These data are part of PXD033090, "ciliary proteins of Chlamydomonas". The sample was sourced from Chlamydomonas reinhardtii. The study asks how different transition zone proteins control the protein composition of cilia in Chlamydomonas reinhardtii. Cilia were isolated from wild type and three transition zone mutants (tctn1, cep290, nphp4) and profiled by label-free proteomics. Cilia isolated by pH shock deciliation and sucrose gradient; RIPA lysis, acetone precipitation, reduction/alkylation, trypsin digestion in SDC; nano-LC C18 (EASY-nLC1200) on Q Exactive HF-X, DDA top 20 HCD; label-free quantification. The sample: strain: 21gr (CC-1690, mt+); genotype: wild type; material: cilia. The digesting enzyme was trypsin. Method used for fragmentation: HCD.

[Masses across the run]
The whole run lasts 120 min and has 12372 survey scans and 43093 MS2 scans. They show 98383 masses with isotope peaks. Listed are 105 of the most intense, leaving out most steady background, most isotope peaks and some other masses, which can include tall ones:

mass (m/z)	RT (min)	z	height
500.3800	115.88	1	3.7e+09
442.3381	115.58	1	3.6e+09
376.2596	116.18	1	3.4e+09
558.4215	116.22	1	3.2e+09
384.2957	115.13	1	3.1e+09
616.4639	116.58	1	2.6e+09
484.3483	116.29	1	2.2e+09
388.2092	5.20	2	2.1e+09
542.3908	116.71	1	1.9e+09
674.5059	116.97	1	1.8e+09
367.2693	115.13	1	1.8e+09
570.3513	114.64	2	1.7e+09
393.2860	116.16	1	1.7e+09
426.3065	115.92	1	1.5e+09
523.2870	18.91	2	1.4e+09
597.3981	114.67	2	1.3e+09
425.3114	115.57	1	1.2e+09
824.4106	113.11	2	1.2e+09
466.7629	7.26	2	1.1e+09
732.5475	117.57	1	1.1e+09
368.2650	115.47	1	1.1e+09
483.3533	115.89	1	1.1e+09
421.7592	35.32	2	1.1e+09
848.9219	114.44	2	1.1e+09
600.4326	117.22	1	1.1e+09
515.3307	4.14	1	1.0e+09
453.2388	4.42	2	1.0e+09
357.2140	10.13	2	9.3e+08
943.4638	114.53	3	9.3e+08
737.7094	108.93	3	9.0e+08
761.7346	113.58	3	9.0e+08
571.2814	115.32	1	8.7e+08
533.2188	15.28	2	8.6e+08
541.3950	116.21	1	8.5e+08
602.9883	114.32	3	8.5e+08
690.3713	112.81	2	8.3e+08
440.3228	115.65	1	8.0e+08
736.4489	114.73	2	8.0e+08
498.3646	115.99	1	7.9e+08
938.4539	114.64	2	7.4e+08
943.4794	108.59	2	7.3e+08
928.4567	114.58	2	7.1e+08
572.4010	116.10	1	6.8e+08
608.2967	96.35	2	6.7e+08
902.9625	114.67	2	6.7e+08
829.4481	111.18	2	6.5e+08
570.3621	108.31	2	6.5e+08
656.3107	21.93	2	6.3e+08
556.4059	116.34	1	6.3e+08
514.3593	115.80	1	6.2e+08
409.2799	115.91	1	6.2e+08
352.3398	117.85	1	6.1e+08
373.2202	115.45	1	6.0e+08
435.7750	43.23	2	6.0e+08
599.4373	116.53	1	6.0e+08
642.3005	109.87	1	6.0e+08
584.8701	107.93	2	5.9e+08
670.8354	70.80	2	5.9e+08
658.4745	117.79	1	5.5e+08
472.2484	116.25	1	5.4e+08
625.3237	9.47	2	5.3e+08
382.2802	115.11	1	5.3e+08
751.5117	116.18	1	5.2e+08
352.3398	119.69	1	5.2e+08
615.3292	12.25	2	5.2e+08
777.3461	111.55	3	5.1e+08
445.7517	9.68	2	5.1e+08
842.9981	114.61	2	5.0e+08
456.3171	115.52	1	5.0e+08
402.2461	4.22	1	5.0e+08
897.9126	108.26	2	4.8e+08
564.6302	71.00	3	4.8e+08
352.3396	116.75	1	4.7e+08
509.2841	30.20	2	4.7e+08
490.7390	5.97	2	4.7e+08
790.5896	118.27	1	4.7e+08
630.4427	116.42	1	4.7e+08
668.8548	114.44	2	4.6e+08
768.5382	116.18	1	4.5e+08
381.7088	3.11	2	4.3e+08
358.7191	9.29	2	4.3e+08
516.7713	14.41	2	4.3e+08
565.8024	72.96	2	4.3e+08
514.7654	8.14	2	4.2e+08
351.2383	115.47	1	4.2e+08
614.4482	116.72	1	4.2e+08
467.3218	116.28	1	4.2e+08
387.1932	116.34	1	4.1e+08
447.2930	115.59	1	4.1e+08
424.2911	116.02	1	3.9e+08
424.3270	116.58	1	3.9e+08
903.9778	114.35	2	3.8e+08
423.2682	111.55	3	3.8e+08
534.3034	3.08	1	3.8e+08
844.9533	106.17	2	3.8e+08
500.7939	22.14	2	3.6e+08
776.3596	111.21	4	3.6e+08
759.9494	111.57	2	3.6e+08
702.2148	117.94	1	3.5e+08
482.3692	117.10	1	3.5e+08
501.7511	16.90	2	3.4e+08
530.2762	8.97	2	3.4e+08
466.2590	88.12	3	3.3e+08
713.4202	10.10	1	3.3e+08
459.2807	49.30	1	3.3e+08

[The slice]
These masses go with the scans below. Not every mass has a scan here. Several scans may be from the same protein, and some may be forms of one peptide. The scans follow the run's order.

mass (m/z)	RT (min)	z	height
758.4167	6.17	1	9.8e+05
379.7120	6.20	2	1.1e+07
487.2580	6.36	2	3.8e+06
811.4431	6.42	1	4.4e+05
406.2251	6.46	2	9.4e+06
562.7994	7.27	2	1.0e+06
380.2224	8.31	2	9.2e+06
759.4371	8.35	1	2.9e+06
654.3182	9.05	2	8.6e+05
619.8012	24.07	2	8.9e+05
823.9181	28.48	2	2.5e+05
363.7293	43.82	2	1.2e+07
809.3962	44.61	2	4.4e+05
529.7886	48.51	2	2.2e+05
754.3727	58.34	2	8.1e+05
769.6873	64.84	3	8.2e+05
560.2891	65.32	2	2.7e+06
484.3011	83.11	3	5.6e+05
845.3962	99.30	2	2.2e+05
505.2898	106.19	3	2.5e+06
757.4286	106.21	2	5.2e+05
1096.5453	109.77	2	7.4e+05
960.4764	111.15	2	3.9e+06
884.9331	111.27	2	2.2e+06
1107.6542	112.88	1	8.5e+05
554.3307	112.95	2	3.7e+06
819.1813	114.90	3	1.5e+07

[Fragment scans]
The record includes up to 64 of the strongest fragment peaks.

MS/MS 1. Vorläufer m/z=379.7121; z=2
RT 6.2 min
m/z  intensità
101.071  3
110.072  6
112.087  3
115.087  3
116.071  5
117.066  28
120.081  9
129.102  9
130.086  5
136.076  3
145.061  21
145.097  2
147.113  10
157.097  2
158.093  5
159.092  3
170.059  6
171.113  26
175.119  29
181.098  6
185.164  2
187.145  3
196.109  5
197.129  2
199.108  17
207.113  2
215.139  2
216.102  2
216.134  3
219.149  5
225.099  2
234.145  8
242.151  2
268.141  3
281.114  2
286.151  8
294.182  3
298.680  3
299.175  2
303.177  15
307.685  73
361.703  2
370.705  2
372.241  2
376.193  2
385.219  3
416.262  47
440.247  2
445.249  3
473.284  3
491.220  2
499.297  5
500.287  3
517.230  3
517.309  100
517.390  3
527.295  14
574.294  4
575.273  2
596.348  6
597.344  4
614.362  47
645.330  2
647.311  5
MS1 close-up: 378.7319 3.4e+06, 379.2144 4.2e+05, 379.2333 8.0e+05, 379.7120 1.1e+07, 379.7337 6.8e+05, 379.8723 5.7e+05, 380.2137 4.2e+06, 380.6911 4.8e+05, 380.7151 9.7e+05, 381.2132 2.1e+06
Fragment assignments: 101.071 -> imm. Q, 112.087 -> imm. R-NH3, 117.066 -> a2, 145.061 -> b2, 158.093 -> y1-NH3, 171.113 -> internal PT-CO, 175.119 -> y1, 181.098 -> internal PT-H2O, 187.145 -> internal TL-CO, 197.129 -> internal TL-H2O, 199.108 -> internal PT, 215.139 -> internal TL, 242.151 -> internal LQ, 286.151 -> y2-NH3, 298.680 -> y5-H2O 2+, 299.175 -> y5-NH3 2+, 303.177 -> y2, 307.685 -> y5 2+, 370.705 -> parent-H2O 2+, 416.262 -> y3, 440.247 -> internal PTLQ, 499.297 -> y4-H2O, 500.287 -> y4-NH3, 517.309 -> y4, 596.348 -> y5-H2O, 614.362 -> y5
ID: GSPTLQR (very high)
Source protein: Dynein regulatory complex subunit 5 (DRC5, A8HMZ4)

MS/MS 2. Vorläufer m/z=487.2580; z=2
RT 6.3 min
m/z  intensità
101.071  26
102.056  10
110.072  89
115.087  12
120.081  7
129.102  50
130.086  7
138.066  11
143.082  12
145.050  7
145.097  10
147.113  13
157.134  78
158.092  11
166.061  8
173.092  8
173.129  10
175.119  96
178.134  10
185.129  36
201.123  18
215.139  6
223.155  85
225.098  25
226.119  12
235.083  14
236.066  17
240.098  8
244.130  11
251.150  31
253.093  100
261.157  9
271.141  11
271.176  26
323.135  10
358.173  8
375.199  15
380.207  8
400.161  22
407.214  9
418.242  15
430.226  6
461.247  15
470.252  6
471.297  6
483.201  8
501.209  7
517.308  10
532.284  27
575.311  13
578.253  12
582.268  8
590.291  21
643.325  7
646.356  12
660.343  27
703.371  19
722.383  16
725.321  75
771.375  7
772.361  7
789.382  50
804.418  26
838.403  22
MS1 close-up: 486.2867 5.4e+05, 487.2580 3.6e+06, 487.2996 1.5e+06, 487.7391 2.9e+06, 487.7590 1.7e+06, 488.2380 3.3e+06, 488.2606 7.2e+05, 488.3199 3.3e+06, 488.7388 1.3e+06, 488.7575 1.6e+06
Fragment assignments: 101.071 -> imm. Q, 102.056 -> imm. E, 157.134 -> a2, 158.092 -> y1-NH3, 175.119 -> y1, 185.129 -> b2, 226.119 -> internal GSV-H2O, 244.130 -> internal GSV, 358.173 -> internal NGSV, 418.242 -> y4, 532.284 -> y5, 660.343 -> y6, 771.375 -> y7-H2O, 772.361 -> y7-NH3, 789.382 -> y7
ID: ALEQNGSVR (high)
Source protein: Dynein regulatory complex subunit 5 (DRC5, A8HMZ4)
Probably co-isolated: DHFTVNNK (2+), giving 147.113 -> y1, 253.093 -> b2, 261.157 -> y2, 375.199 -> y3, 400.161 -> b3, 501.209 -> b4, 575.311 -> y5, 722.383 -> y6

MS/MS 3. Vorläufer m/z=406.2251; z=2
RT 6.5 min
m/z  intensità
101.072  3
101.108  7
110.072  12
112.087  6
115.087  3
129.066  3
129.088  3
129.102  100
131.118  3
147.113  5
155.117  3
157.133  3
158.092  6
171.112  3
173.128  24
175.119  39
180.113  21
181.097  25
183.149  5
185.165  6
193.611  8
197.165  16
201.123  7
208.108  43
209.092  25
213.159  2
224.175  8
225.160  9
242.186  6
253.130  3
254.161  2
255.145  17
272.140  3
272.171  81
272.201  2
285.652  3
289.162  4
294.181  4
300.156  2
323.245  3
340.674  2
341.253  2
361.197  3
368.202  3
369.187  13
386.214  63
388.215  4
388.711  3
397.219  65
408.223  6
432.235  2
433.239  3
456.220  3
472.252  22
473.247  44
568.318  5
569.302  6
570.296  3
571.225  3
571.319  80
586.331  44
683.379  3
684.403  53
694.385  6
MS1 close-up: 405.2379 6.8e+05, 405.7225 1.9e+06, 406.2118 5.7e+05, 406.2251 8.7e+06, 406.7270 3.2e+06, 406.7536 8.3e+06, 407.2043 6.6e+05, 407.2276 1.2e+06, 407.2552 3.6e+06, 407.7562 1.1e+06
Fragment assignments: 101.072 -> a1, 112.087 -> imm. R-NH3, 158.092 -> y1-NH3, 175.119 -> y1, 208.108 -> b2-H2O, 209.092 -> b2-NH3, 289.162 -> y2, 368.202 -> y3-H2O, 369.187 -> y3-NH3, 386.214 -> y3, 397.219 -> parent-H2O 2+, 408.223 -> b4-H2O, 456.220 -> y4-NH3, 473.247 -> y4, 568.318 -> y5-H2O, 569.302 -> y5-NH3, 586.331 -> y5, 683.379 -> y6
ID: QPLSPNR (very high)
Source protein: Uncharacterized protein (CHLRE_03g171800v5, A8IEJ6)
Probably co-isolated: KLVAEPR (2+), giving 242.186 -> b2, 272.171 -> y2, 341.253 -> b3, 472.252 -> y4, 571.319 -> y5, 684.403 -> y6

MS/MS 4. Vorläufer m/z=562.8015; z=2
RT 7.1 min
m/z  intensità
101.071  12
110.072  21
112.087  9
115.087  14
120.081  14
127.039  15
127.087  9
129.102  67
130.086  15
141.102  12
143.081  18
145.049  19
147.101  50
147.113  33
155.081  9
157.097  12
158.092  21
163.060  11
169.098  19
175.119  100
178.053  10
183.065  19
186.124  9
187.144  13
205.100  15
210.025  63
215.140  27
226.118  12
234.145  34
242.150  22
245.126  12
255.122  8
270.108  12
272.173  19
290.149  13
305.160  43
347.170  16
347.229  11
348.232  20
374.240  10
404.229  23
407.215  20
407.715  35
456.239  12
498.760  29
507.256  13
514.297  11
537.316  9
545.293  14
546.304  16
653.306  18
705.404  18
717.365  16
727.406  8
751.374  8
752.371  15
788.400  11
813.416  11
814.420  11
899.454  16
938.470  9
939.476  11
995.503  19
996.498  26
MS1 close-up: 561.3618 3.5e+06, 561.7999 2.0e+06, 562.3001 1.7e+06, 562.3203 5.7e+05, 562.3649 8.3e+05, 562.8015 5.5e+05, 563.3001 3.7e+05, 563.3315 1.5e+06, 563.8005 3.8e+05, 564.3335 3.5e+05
Fragment assignments: 112.087 -> imm. R-NH3, 115.087 -> a2, 143.081 -> b2, 158.092 -> y1-NH3, 175.119 -> y1, 186.124 -> a3, 245.126 -> y2-NH3, 404.229 -> y4, 407.215 -> y9 2+, 407.715 -> y9 2+ iso1, 813.416 -> y9, 814.420 -> y9 iso1
ID: AAAPPPAGSAASR at M+1 (very low)
Source protein: Uncharacterized protein (CHLRE_13g563006v5, A0A2K3CZ20), if the peptide is right

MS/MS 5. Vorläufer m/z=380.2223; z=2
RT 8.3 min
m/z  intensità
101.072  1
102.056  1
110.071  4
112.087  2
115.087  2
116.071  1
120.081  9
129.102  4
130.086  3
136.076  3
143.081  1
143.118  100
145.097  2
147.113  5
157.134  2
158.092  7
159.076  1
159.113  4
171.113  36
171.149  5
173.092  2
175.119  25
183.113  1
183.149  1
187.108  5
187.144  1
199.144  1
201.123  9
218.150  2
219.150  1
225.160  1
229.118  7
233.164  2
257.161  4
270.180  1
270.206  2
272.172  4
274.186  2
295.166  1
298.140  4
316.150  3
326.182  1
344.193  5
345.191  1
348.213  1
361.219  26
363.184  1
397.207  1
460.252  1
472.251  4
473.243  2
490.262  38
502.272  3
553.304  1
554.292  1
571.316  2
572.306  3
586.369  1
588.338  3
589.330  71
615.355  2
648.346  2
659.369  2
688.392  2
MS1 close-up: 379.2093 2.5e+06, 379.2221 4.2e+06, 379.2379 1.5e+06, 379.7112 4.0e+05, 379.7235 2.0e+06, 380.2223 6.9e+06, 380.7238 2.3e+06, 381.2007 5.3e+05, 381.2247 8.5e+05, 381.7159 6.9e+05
Fragment assignments: 102.056 -> imm. E, 112.087 -> imm. R-NH3, 143.118 -> a2, 158.092 -> y1-NH3, 159.113 -> internal SV-CO, 171.113 -> b2, 171.149 -> internal VV-CO, 175.119 -> y1, 187.108 -> internal SV, 199.144 -> internal VV, 201.123 -> internal VE-CO, 229.118 -> internal VE, 257.161 -> y2-NH3, 270.180 -> b3, 274.186 -> y2, 295.166 -> y5 2+, 298.140 -> internal VES-H2O, 316.150 -> internal VES, 344.193 -> y3-NH3, 361.219 -> y3, 472.251 -> y4-H2O, 490.262 -> y4, 571.316 -> y5-H2O, 572.306 -> y5-NH3, 589.330 -> y5, 688.392 -> y6
ID: AVVESVR (very high)
Source protein: Dynein regulatory complex subunit 5 (DRC5, A8HMZ4)

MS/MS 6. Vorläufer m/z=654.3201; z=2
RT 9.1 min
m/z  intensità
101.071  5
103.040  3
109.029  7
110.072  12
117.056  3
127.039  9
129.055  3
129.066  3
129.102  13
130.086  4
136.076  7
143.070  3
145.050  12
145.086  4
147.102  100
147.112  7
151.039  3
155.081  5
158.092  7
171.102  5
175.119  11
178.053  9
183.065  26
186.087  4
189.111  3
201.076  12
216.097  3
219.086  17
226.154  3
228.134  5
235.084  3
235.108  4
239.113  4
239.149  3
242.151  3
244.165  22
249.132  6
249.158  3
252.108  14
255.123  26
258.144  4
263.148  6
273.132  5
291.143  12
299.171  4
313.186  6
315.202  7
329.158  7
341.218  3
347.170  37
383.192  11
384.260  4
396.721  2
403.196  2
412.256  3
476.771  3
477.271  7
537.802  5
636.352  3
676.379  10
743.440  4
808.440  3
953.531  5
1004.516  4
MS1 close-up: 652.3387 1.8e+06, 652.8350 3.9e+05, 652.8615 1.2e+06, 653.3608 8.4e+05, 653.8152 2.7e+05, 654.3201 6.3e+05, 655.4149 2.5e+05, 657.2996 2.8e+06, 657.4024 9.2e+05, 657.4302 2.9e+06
Fragment assignments: nothing assigned
ID: none found

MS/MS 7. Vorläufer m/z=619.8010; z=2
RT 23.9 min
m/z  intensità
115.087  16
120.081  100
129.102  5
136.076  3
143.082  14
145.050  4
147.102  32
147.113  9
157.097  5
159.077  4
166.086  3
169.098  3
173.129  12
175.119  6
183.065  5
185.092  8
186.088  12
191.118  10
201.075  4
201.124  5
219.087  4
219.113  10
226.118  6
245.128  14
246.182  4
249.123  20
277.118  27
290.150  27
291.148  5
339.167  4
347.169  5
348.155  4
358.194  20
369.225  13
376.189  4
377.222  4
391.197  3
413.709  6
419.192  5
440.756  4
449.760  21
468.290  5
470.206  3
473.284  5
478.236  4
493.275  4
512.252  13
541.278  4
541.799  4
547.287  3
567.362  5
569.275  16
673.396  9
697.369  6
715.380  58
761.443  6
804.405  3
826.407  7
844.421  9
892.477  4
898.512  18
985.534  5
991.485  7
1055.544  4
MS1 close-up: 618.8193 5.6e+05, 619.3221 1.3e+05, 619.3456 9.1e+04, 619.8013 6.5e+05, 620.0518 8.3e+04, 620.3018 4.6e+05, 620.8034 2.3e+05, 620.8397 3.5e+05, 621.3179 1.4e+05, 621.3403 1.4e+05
Fragment assignments: nothing assigned
ID: not identified

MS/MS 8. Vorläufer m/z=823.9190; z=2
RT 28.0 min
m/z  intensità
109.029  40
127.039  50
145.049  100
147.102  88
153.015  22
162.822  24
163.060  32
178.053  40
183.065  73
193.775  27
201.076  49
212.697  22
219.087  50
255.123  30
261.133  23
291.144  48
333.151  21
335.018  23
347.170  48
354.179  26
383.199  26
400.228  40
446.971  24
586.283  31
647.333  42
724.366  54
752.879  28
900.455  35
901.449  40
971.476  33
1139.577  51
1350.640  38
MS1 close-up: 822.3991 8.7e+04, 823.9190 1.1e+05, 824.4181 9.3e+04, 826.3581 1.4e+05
Fragment assignments: 354.179 -> b5, 383.199 -> y3-NH3, 400.228 -> y3, 586.283 -> y5, 647.333 -> y14 2+, 724.366 -> y16 2+, 752.879 -> y17 2+, 900.455 -> y9, 971.476 -> y10, 1139.577 -> y12
ID: AAGPGPGPAAGSVAGEPQR (high)
Source protein: Uncharacterized protein (CHLRE_13g563006v5, A0A2K3CZ20)

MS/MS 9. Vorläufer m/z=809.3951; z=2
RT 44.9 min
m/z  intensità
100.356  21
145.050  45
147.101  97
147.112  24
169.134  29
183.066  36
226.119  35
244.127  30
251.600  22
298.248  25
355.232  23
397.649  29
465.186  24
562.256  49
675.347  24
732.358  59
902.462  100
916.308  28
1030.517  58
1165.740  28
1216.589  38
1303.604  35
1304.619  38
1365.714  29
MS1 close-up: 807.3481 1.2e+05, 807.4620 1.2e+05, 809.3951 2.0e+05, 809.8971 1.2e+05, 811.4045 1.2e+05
Fragment assignments: 226.119 -> b3-H2O, 244.127 -> b3, 562.256 -> y6, 675.347 -> y7, 732.358 -> y8, 902.462 -> y10, 1030.517 -> y12, 1216.589 -> y14, 1303.604 -> y15
ID: VSGASADGAGLGLGGSEGR (high)
Source protein: Uncharacterized protein (CHLRE_13g563006v5, A0A2K3CZ20)

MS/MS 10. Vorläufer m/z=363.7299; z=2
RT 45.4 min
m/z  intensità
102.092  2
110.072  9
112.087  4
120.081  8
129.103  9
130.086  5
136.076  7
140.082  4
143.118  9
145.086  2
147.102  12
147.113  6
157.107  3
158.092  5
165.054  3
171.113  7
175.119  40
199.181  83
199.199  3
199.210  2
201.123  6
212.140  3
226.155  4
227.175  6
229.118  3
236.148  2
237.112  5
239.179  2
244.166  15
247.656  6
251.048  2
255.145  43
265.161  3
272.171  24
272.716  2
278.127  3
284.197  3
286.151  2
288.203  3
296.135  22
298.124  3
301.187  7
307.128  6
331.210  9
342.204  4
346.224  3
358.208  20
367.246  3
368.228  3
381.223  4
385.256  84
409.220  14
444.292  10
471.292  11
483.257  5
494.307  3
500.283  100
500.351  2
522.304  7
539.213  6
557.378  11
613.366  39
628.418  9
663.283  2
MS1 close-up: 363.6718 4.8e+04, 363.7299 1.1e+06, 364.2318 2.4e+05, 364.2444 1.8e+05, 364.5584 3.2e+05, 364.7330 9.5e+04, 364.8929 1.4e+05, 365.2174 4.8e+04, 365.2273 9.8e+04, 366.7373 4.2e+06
Fragment assignments: 129.103 -> y1-H2O, 130.086 -> y1-NH3, 147.113 -> y1, 226.155 -> y2-H2O, 236.148 -> y4 2+, 244.166 -> y2, 358.208 -> y3, 471.292 -> y4, 613.366 -> y6
ID: LAALNPK (low); else LAAINPK (low)
Leucine and isoleucine cannot be told apart here.
Source protein: Coatomer subunit beta' (CHLRE_02g118500v5, A8JGS8), if the peptide is right

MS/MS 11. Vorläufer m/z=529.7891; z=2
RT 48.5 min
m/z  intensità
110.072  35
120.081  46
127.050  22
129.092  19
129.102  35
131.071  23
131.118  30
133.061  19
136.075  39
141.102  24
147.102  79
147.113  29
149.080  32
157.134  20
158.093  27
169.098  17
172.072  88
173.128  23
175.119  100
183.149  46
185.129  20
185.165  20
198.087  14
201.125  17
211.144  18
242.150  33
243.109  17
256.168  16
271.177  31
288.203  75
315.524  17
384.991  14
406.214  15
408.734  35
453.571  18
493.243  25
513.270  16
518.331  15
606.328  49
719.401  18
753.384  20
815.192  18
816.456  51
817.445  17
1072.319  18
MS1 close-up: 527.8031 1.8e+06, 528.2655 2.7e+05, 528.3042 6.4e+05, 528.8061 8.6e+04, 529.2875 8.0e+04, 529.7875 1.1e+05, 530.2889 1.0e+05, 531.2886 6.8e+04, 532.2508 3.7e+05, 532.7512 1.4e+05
Fragment assignments: 129.102 -> y1-H2O, 147.113 -> y1, 172.072 -> b2, 201.125 -> y2-NH3, 243.109 -> b3, 406.214 -> y4, 408.734 -> y8 2+, 493.243 -> y5, 606.328 -> y6, 719.401 -> y7, 816.456 -> y8
ID: GNAPILSMGAK (very high)
Source protein: Uncharacterized protein (CHLRE_03g171800v5, A8IEJ6)

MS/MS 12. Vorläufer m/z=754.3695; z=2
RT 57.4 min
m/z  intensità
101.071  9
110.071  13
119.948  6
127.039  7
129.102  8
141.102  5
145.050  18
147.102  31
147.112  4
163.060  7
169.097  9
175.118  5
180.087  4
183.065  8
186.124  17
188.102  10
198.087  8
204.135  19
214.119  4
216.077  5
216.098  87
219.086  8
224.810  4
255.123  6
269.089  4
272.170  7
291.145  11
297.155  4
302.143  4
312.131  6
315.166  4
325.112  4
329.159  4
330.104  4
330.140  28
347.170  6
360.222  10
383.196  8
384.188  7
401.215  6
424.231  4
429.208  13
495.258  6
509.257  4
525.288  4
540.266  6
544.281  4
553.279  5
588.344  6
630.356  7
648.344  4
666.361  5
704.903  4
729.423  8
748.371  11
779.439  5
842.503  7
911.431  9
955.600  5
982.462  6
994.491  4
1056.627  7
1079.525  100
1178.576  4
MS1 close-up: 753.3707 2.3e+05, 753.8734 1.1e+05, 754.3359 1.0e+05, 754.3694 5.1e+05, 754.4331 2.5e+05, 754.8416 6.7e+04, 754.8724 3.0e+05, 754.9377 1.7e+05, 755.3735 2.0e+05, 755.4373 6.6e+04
Fragment assignments: 101.071 -> imm. Q, 141.102 -> internal PA-CO, 169.097 -> internal PA, 175.118 -> y1, 186.124 -> internal NV-CO, 188.102 -> a2, 198.087 -> b2-H2O, 214.119 -> internal NV, 216.098 -> b2, 272.170 -> y2, 297.155 -> internal TNV-H2O, 302.143 -> a3, 312.131 -> b3-H2O, 315.166 -> internal TNV, 330.140 -> b3, 401.215 -> a4, 429.208 -> b4, 540.266 -> y10 2+, 544.281 -> y5, 748.371 -> y7, 911.431 -> y8, 982.462 -> y9, 1079.525 -> y10, 1178.576 -> y11
ID: NTNVPAYGFGSQPR (very high)
Source protein: Uncharacterized protein (CHLRE_03g171800v5, A8IEJ6)

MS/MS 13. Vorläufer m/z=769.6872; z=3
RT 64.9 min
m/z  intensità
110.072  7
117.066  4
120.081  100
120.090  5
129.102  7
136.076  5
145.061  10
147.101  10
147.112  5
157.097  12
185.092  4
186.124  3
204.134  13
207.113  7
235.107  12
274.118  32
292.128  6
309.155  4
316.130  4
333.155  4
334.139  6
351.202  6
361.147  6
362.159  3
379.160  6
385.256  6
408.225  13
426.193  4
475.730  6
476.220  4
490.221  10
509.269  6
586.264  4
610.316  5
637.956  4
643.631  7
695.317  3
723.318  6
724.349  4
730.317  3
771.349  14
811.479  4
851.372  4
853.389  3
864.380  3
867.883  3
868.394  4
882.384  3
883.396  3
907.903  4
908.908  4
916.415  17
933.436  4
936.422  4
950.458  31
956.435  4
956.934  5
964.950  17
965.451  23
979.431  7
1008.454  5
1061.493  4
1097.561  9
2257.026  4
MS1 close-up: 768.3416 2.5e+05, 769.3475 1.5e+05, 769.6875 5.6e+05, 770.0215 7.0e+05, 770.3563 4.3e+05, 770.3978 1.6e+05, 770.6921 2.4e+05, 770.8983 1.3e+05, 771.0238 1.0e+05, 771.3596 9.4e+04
Fragment assignments: 110.072 -> imm. H, 117.066 -> a2, 120.081 -> imm. F, 129.102 -> y1-H2O, 136.076 -> imm. Y, 145.061 -> b2, 147.112 -> y1, 157.097 -> internal SP-CO, 185.092 -> internal SP, 186.124 -> y2-H2O, 204.134 -> y2, 207.113 -> internal SF-CO, 235.107 -> internal SF, 274.118 -> b3-H2O, 292.128 -> b3, 309.155 -> internal PPN, 351.202 -> y3, 361.147 -> b4-H2O, 379.160 -> b4, 408.225 -> y4, 475.730 -> y9 2+, 476.220 -> b5, 509.269 -> y5, 610.316 -> y6, 723.318 -> internal PPNYNH, 724.349 -> y7, 853.389 -> y8, 867.883 -> y15 2+, 907.903 -> y16-NH3 2+, 916.415 -> y16 2+, 933.436 -> y9-NH3, 950.458 -> y9, 956.435 -> y17-NH3 2+, 956.934 -> y17-NH3 2+ iso1, 964.950 -> y17 2+, 965.451 -> y17 2+ iso1, 1008.454 -> y18 2+, 1061.493 -> y10-NH3
ID: GSFSPPNYNHQQPENTTGFGK (very high)
Source protein: Uncharacterized protein (CHLRE_03g171800v5, A8IEJ6)

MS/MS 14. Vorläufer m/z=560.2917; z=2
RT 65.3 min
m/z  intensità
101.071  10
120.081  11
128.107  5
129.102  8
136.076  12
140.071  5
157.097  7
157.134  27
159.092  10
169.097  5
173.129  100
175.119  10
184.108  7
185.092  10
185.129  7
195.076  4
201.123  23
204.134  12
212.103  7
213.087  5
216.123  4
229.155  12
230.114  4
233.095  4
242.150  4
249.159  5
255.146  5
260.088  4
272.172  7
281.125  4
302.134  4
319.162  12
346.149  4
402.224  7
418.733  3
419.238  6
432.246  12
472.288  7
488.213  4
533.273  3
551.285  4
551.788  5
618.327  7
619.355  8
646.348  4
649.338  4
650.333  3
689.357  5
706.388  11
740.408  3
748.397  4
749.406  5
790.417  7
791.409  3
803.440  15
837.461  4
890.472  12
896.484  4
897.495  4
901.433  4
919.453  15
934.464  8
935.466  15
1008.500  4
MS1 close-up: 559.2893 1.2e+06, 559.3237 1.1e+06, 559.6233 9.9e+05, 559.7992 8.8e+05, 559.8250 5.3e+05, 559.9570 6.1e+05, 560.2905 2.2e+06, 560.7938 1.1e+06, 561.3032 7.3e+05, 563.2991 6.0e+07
Fragment assignments: 101.071 -> a1, 120.081 -> imm. F, 175.119 -> y1, 212.103 -> b2-H2O, 213.087 -> b2-NH3, 230.114 -> b2, 255.146 -> y2-NH3, 272.172 -> y2, 402.224 -> y7 2+, 472.288 -> y4, 551.285 -> parent-H2O 2+, 551.788 -> parent-H2O 2+ iso1, 619.355 -> y5, 689.357 -> y6-NH3, 706.388 -> y6, 803.440 -> y7, 890.472 -> y8
ID: QTSPSFSLPR (high)
Source protein: Uncharacterized protein (CHLRE_03g171800v5, A8IEJ6)

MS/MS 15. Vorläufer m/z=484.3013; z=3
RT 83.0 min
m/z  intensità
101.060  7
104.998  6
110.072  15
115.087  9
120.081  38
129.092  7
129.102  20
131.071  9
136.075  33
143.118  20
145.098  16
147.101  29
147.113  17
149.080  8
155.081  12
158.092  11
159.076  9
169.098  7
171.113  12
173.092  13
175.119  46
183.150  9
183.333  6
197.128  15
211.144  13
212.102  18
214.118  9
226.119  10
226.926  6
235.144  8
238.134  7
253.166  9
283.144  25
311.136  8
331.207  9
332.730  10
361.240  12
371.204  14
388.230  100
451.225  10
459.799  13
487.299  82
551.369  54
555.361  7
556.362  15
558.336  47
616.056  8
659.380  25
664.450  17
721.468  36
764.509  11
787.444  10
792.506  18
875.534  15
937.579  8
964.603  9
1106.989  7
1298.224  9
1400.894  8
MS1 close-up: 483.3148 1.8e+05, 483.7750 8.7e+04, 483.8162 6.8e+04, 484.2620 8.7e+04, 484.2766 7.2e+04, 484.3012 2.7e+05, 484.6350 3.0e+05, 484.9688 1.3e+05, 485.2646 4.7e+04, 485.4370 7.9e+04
Fragment assignments: 143.118 -> internal LG-CO, 145.098 -> internal AT-CO, 155.081 -> internal AT-H2O, 158.092 -> y1-NH3, 171.113 -> internal LG, 173.092 -> internal AT, 175.119 -> y1, 183.150 -> internal PI-CO, 211.144 -> internal PI, 214.118 -> internal VGG, 253.166 -> b2-NH3, 331.207 -> y3, 332.730 -> b6 2+, 361.240 -> b7 2+, 371.204 -> y4-NH3, 388.230 -> y4, 487.299 -> y5, 551.369 -> b5, 558.336 -> y6, 659.380 -> y7, 664.450 -> b6, 721.468 -> b7, 764.509 -> a8, 787.444 -> y9, 792.506 -> b8, 875.534 -> b9-H2O, 964.603 -> b10
ID: IRPIALGATAVGGVR (very high)
Source protein: Uncharacterized protein (CHLRE_17g708750v5, A0A2K3CPG2)

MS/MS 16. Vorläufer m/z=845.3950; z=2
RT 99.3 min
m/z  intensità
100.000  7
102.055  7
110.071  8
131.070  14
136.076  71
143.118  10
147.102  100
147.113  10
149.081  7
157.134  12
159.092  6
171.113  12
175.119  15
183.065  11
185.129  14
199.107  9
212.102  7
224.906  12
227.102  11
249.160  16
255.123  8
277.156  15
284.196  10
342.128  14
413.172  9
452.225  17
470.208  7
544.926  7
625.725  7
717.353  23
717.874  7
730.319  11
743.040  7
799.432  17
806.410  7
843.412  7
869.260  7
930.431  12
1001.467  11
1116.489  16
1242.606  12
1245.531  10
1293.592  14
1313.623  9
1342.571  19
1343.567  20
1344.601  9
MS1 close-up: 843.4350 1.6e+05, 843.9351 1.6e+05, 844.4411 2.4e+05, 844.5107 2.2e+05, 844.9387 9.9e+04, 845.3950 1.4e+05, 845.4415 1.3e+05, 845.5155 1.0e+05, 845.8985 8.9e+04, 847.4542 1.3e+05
Fragment assignments: 102.055 -> imm. E, 136.076 -> imm. Y, 157.134 -> a2, 175.119 -> y1, 185.129 -> b2, 342.128 -> internal PED, 452.225 -> y3, 730.319 -> y5, 843.412 -> y6, 930.431 -> y7, 1001.467 -> y8, 1116.489 -> y9, 1245.531 -> y10, 1342.571 -> y11, 1343.567 -> y11 iso1
ID: ALYPEDASIYDNYR (very high)
Source protein: Uncharacterized protein (CHLRE_17g708750v5, A0A2K3CPG2)

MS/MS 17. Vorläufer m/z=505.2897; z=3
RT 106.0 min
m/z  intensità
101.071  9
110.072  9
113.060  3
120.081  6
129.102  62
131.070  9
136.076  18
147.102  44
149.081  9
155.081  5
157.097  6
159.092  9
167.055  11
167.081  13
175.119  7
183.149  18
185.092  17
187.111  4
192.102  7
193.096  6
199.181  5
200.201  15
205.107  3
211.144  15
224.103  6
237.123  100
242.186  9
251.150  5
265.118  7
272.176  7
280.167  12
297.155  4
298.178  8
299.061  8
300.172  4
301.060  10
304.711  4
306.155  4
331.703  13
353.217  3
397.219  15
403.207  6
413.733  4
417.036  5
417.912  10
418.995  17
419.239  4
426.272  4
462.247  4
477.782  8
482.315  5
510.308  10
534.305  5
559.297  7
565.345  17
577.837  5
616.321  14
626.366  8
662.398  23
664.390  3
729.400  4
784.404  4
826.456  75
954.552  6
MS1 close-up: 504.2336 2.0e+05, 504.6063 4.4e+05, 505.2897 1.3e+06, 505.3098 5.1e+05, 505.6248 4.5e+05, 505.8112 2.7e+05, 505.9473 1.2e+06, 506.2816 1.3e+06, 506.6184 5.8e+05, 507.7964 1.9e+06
Fragment assignments: 110.072 -> imm. H, 129.102 -> y1-H2O, 159.092 -> imm. W, 183.149 -> a2, 211.144 -> b2, 242.186 -> y2-H2O, 331.703 -> y6 2+, 397.219 -> b3, 482.315 -> a4, 510.308 -> b4, 565.345 -> y5, 662.398 -> y6
ID: PLWLPGSTPPAHLK (high)
Source protein: Chlorophyll a-b binding protein, chloroplastic (LhcI-5, Q75VY6)

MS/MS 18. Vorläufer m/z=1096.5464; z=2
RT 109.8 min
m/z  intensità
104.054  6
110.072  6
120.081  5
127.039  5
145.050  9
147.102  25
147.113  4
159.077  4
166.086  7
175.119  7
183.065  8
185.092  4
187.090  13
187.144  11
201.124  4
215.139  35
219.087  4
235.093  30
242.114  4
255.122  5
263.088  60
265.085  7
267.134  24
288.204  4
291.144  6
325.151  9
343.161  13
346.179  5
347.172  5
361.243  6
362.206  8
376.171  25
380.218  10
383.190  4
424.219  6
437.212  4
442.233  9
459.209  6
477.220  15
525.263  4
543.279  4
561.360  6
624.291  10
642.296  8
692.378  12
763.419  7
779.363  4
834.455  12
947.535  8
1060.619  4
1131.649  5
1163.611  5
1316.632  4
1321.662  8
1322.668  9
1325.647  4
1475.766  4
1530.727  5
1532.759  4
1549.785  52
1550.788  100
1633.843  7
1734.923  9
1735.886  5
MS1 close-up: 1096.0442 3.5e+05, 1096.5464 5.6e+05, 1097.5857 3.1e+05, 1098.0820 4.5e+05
Fragment assignments: nothing assigned
ID: no reliable match

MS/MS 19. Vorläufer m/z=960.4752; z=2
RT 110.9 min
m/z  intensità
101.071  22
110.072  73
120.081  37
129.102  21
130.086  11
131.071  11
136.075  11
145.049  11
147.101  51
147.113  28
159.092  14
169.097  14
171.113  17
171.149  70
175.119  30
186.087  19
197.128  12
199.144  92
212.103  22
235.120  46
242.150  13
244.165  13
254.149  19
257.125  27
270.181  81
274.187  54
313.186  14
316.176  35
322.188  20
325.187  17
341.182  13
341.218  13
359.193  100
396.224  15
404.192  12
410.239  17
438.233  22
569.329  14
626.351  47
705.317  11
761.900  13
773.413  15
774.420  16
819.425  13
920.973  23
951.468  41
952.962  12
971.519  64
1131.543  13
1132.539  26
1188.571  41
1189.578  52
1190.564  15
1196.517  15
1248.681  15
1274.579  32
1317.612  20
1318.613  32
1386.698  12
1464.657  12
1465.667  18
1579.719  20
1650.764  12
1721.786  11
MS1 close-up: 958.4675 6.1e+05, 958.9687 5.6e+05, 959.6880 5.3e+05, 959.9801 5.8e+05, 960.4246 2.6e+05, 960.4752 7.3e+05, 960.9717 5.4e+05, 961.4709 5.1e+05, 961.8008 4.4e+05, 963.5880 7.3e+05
Fragment assignments: 120.081 -> imm. F, 129.102 -> y1-H2O, 130.086 -> y1-NH3, 147.113 -> y1, 171.113 -> internal VA, 171.149 -> a2, 186.087 -> internal AN, 199.144 -> b2, 242.150 -> internal VAA, 257.125 -> internal AAN, 270.181 -> b3, 341.182 -> y3-H2O, 341.218 -> b4, 359.193 -> y3, 404.192 -> internal AANF, 438.233 -> b5-NH3, 569.329 -> y5, 626.351 -> y6, 773.413 -> y7, 774.420 -> y7 iso1, 971.519 -> y9, 1131.543 -> y10, 1132.539 -> y10 iso1, 1188.571 -> y11, 1189.578 -> y11 iso1, 1317.612 -> y12, 1318.613 -> y12 iso1
ID: VVAANFEGC(+57.02)PTFGPLPDK at M+1 (moderate); else VVAAN(+0.98)FEGC(+57.02)PTFGPLPDK (very low)
Either deamidation, or the instrument picked a heavier isotope.
Source protein: Dynein regulatory complex subunit 5 (DRC5, A8HMZ4)

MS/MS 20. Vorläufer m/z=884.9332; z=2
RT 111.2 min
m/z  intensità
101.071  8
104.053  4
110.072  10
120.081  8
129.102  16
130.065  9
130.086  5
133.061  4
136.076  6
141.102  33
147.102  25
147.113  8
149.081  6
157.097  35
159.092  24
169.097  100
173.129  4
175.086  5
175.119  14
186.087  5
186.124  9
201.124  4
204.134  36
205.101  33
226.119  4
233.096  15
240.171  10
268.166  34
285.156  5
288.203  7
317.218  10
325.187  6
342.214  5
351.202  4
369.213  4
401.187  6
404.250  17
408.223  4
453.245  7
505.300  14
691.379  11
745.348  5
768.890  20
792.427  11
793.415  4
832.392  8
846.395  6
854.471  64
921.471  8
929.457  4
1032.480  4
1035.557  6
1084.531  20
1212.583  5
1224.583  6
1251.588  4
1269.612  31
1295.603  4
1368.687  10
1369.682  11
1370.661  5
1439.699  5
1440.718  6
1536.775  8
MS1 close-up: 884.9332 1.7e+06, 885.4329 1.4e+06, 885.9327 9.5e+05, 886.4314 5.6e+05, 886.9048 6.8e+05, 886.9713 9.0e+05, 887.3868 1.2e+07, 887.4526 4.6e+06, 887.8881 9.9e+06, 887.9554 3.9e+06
Fragment assignments: 101.071 -> imm. Q, 104.053 -> imm. M, 129.102 -> y1-H2O, 130.086 -> y1-NH3, 136.076 -> imm. Y, 147.113 -> y1, 159.092 -> imm. W, 186.124 -> y2-H2O, 204.134 -> y2, 205.101 -> a2, 233.096 -> b2, 268.166 -> internal PAV, 285.156 -> internal VGQ, 317.218 -> y3, 325.187 -> internal PAVG, 401.187 -> b4, 404.250 -> y4, 453.245 -> internal PAVGQ, 505.300 -> y5, 691.379 -> y6, 768.890 -> y14 2+, 792.427 -> y7, 921.471 -> y8, 1084.531 -> y9, 1212.583 -> y10, 1251.588 -> y11-H2O, 1269.612 -> y11, 1368.687 -> y12, 1369.682 -> y12 iso1, 1439.699 -> y13, 1536.775 -> y14
ID: TMPAVGQYETWTSIGK (very high)
Source protein: Uncharacterized protein (CHLRE_03g171800v5, A8IEJ6)

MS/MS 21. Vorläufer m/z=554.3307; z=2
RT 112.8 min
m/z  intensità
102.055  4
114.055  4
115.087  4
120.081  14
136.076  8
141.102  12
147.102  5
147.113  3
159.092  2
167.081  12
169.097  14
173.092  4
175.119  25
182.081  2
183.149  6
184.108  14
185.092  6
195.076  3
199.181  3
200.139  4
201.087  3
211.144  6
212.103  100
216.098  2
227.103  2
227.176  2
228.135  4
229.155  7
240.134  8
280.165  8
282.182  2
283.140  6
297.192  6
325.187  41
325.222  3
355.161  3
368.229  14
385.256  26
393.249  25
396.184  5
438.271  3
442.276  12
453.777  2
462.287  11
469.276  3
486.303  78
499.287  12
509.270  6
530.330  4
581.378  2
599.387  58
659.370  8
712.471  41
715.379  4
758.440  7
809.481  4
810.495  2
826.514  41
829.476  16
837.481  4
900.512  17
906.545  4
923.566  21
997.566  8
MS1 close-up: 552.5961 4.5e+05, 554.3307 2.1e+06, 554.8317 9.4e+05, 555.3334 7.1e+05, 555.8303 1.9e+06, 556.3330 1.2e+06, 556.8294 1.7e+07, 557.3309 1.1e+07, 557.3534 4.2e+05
Fragment assignments: 114.055 -> b1, 141.102 -> internal AP-CO, 167.081 -> b2-H2O, 169.097 -> internal AP, 175.119 -> y1, 183.149 -> internal PL-CO, 184.108 -> internal PN-CO, 185.092 -> b2, 199.181 -> internal LI-CO, 200.139 -> internal NL-CO, 211.144 -> internal PL, 212.103 -> internal PN, 227.176 -> internal LI, 228.135 -> internal NL, 283.140 -> internal APN, 325.187 -> internal PNL, 368.229 -> y3-NH3, 385.256 -> y3, 396.184 -> b4, 438.271 -> internal PNLI, 453.777 -> y8-NH3 2+, 462.287 -> y8 2+, 469.276 -> y4-NH3, 486.303 -> y4, 509.270 -> b5, 581.378 -> y5-H2O, 599.387 -> y5, 712.471 -> y6, 809.481 -> y7-NH3, 826.514 -> y7, 906.545 -> y8-NH3, 923.566 -> y8
ID: (+42.01)-AAPNLITPLR (very high)
Source protein: Dynein regulatory complex subunit 5 (DRC5, A8HMZ4)

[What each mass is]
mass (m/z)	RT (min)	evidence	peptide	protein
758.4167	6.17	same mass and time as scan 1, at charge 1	GSPTLQR	DRC5
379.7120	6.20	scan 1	GSPTLQR	DRC5
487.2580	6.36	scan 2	ALEQNGSVR	DRC5
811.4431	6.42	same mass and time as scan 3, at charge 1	QPLSPNR	Uncharacterized protein (A8IEJ6)
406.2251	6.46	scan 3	QPLSPNR	Uncharacterized protein (A8IEJ6)
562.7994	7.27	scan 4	AAAPPPAGSAASR at M+1 (only a guess)	Uncharacterized protein (A0A2K3CZ20), if the peptide is right
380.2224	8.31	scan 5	AVVESVR	DRC5
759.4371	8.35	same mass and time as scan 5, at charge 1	AVVESVR	DRC5
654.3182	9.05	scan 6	no label	-
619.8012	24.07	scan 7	no label	-
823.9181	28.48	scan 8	AAGPGPGPAAGSVAGEPQR	Uncharacterized protein (A0A2K3CZ20)
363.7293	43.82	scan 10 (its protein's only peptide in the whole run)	LAALNPK (only a guess)	Coatomer subunit beta' (A8JGS8), if the peptide is right (rests on one peptide)
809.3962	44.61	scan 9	VSGASADGAGLGLGGSEGR	Uncharacterized protein (A0A2K3CZ20)
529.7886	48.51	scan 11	GNAPILSMGAK	Uncharacterized protein (A8IEJ6)
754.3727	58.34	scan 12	NTNVPAYGFGSQPR	Uncharacterized protein (A8IEJ6)
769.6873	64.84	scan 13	GSFSPPNYNHQQPENTTGFGK	Uncharacterized protein (A8IEJ6)
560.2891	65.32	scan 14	QTSPSFSLPR	Uncharacterized protein (A8IEJ6)
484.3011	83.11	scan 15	IRPIALGATAVGGVR	Uncharacterized protein (A0A2K3CPG2)
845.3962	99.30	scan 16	ALYPEDASIYDNYR	Uncharacterized protein (A0A2K3CPG2)
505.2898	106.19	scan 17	PLWLPGSTPPAHLK	LhcI-5
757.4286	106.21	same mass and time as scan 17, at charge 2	PLWLPGSTPPAHLK	LhcI-5
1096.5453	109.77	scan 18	no label	-
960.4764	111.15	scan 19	VVAANFEGC(+57.02)PTFGPLPDK at M+1 (uncertain)	DRC5
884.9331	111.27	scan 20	TMPAVGQYETWTSIGK	Uncharacterized protein (A8IEJ6)
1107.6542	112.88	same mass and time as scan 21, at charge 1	(+42.01)-AAPNLITPLR	DRC5
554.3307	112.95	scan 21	(+42.01)-AAPNLITPLR	DRC5
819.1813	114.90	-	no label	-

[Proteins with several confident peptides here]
- Scans 1, 2, 5, 19 and 21: 5 peptides of Dynein regulatory complex subunit 5 (DRC5, A8HMZ4). These scans cover residues 2-11, 17-34, 286-299 and 346-354 of its 390 residues.
- Scans 3, 11, 12, 13, 14 and 20: 6 peptides of Uncharacterized protein (CHLRE_03g171800v5, A8IEJ6). These scans cover residues 34-44, 88-97, 125-131, 206-221, 258-278 and 284-297 of its 313 residues.
- Scans 8 and 9: 2 peptides of Uncharacterized protein (CHLRE_13g563006v5, A0A2K3CZ20). These scans cover residues 102-120 and 312-330 of its 710 residues. Scan 4 may belong here too.
- Scans 15 and 16: 2 peptides of Uncharacterized protein (CHLRE_17g708750v5, A0A2K3CPG2). These scans cover residues 253-267 and 293-306 of its 314 residues.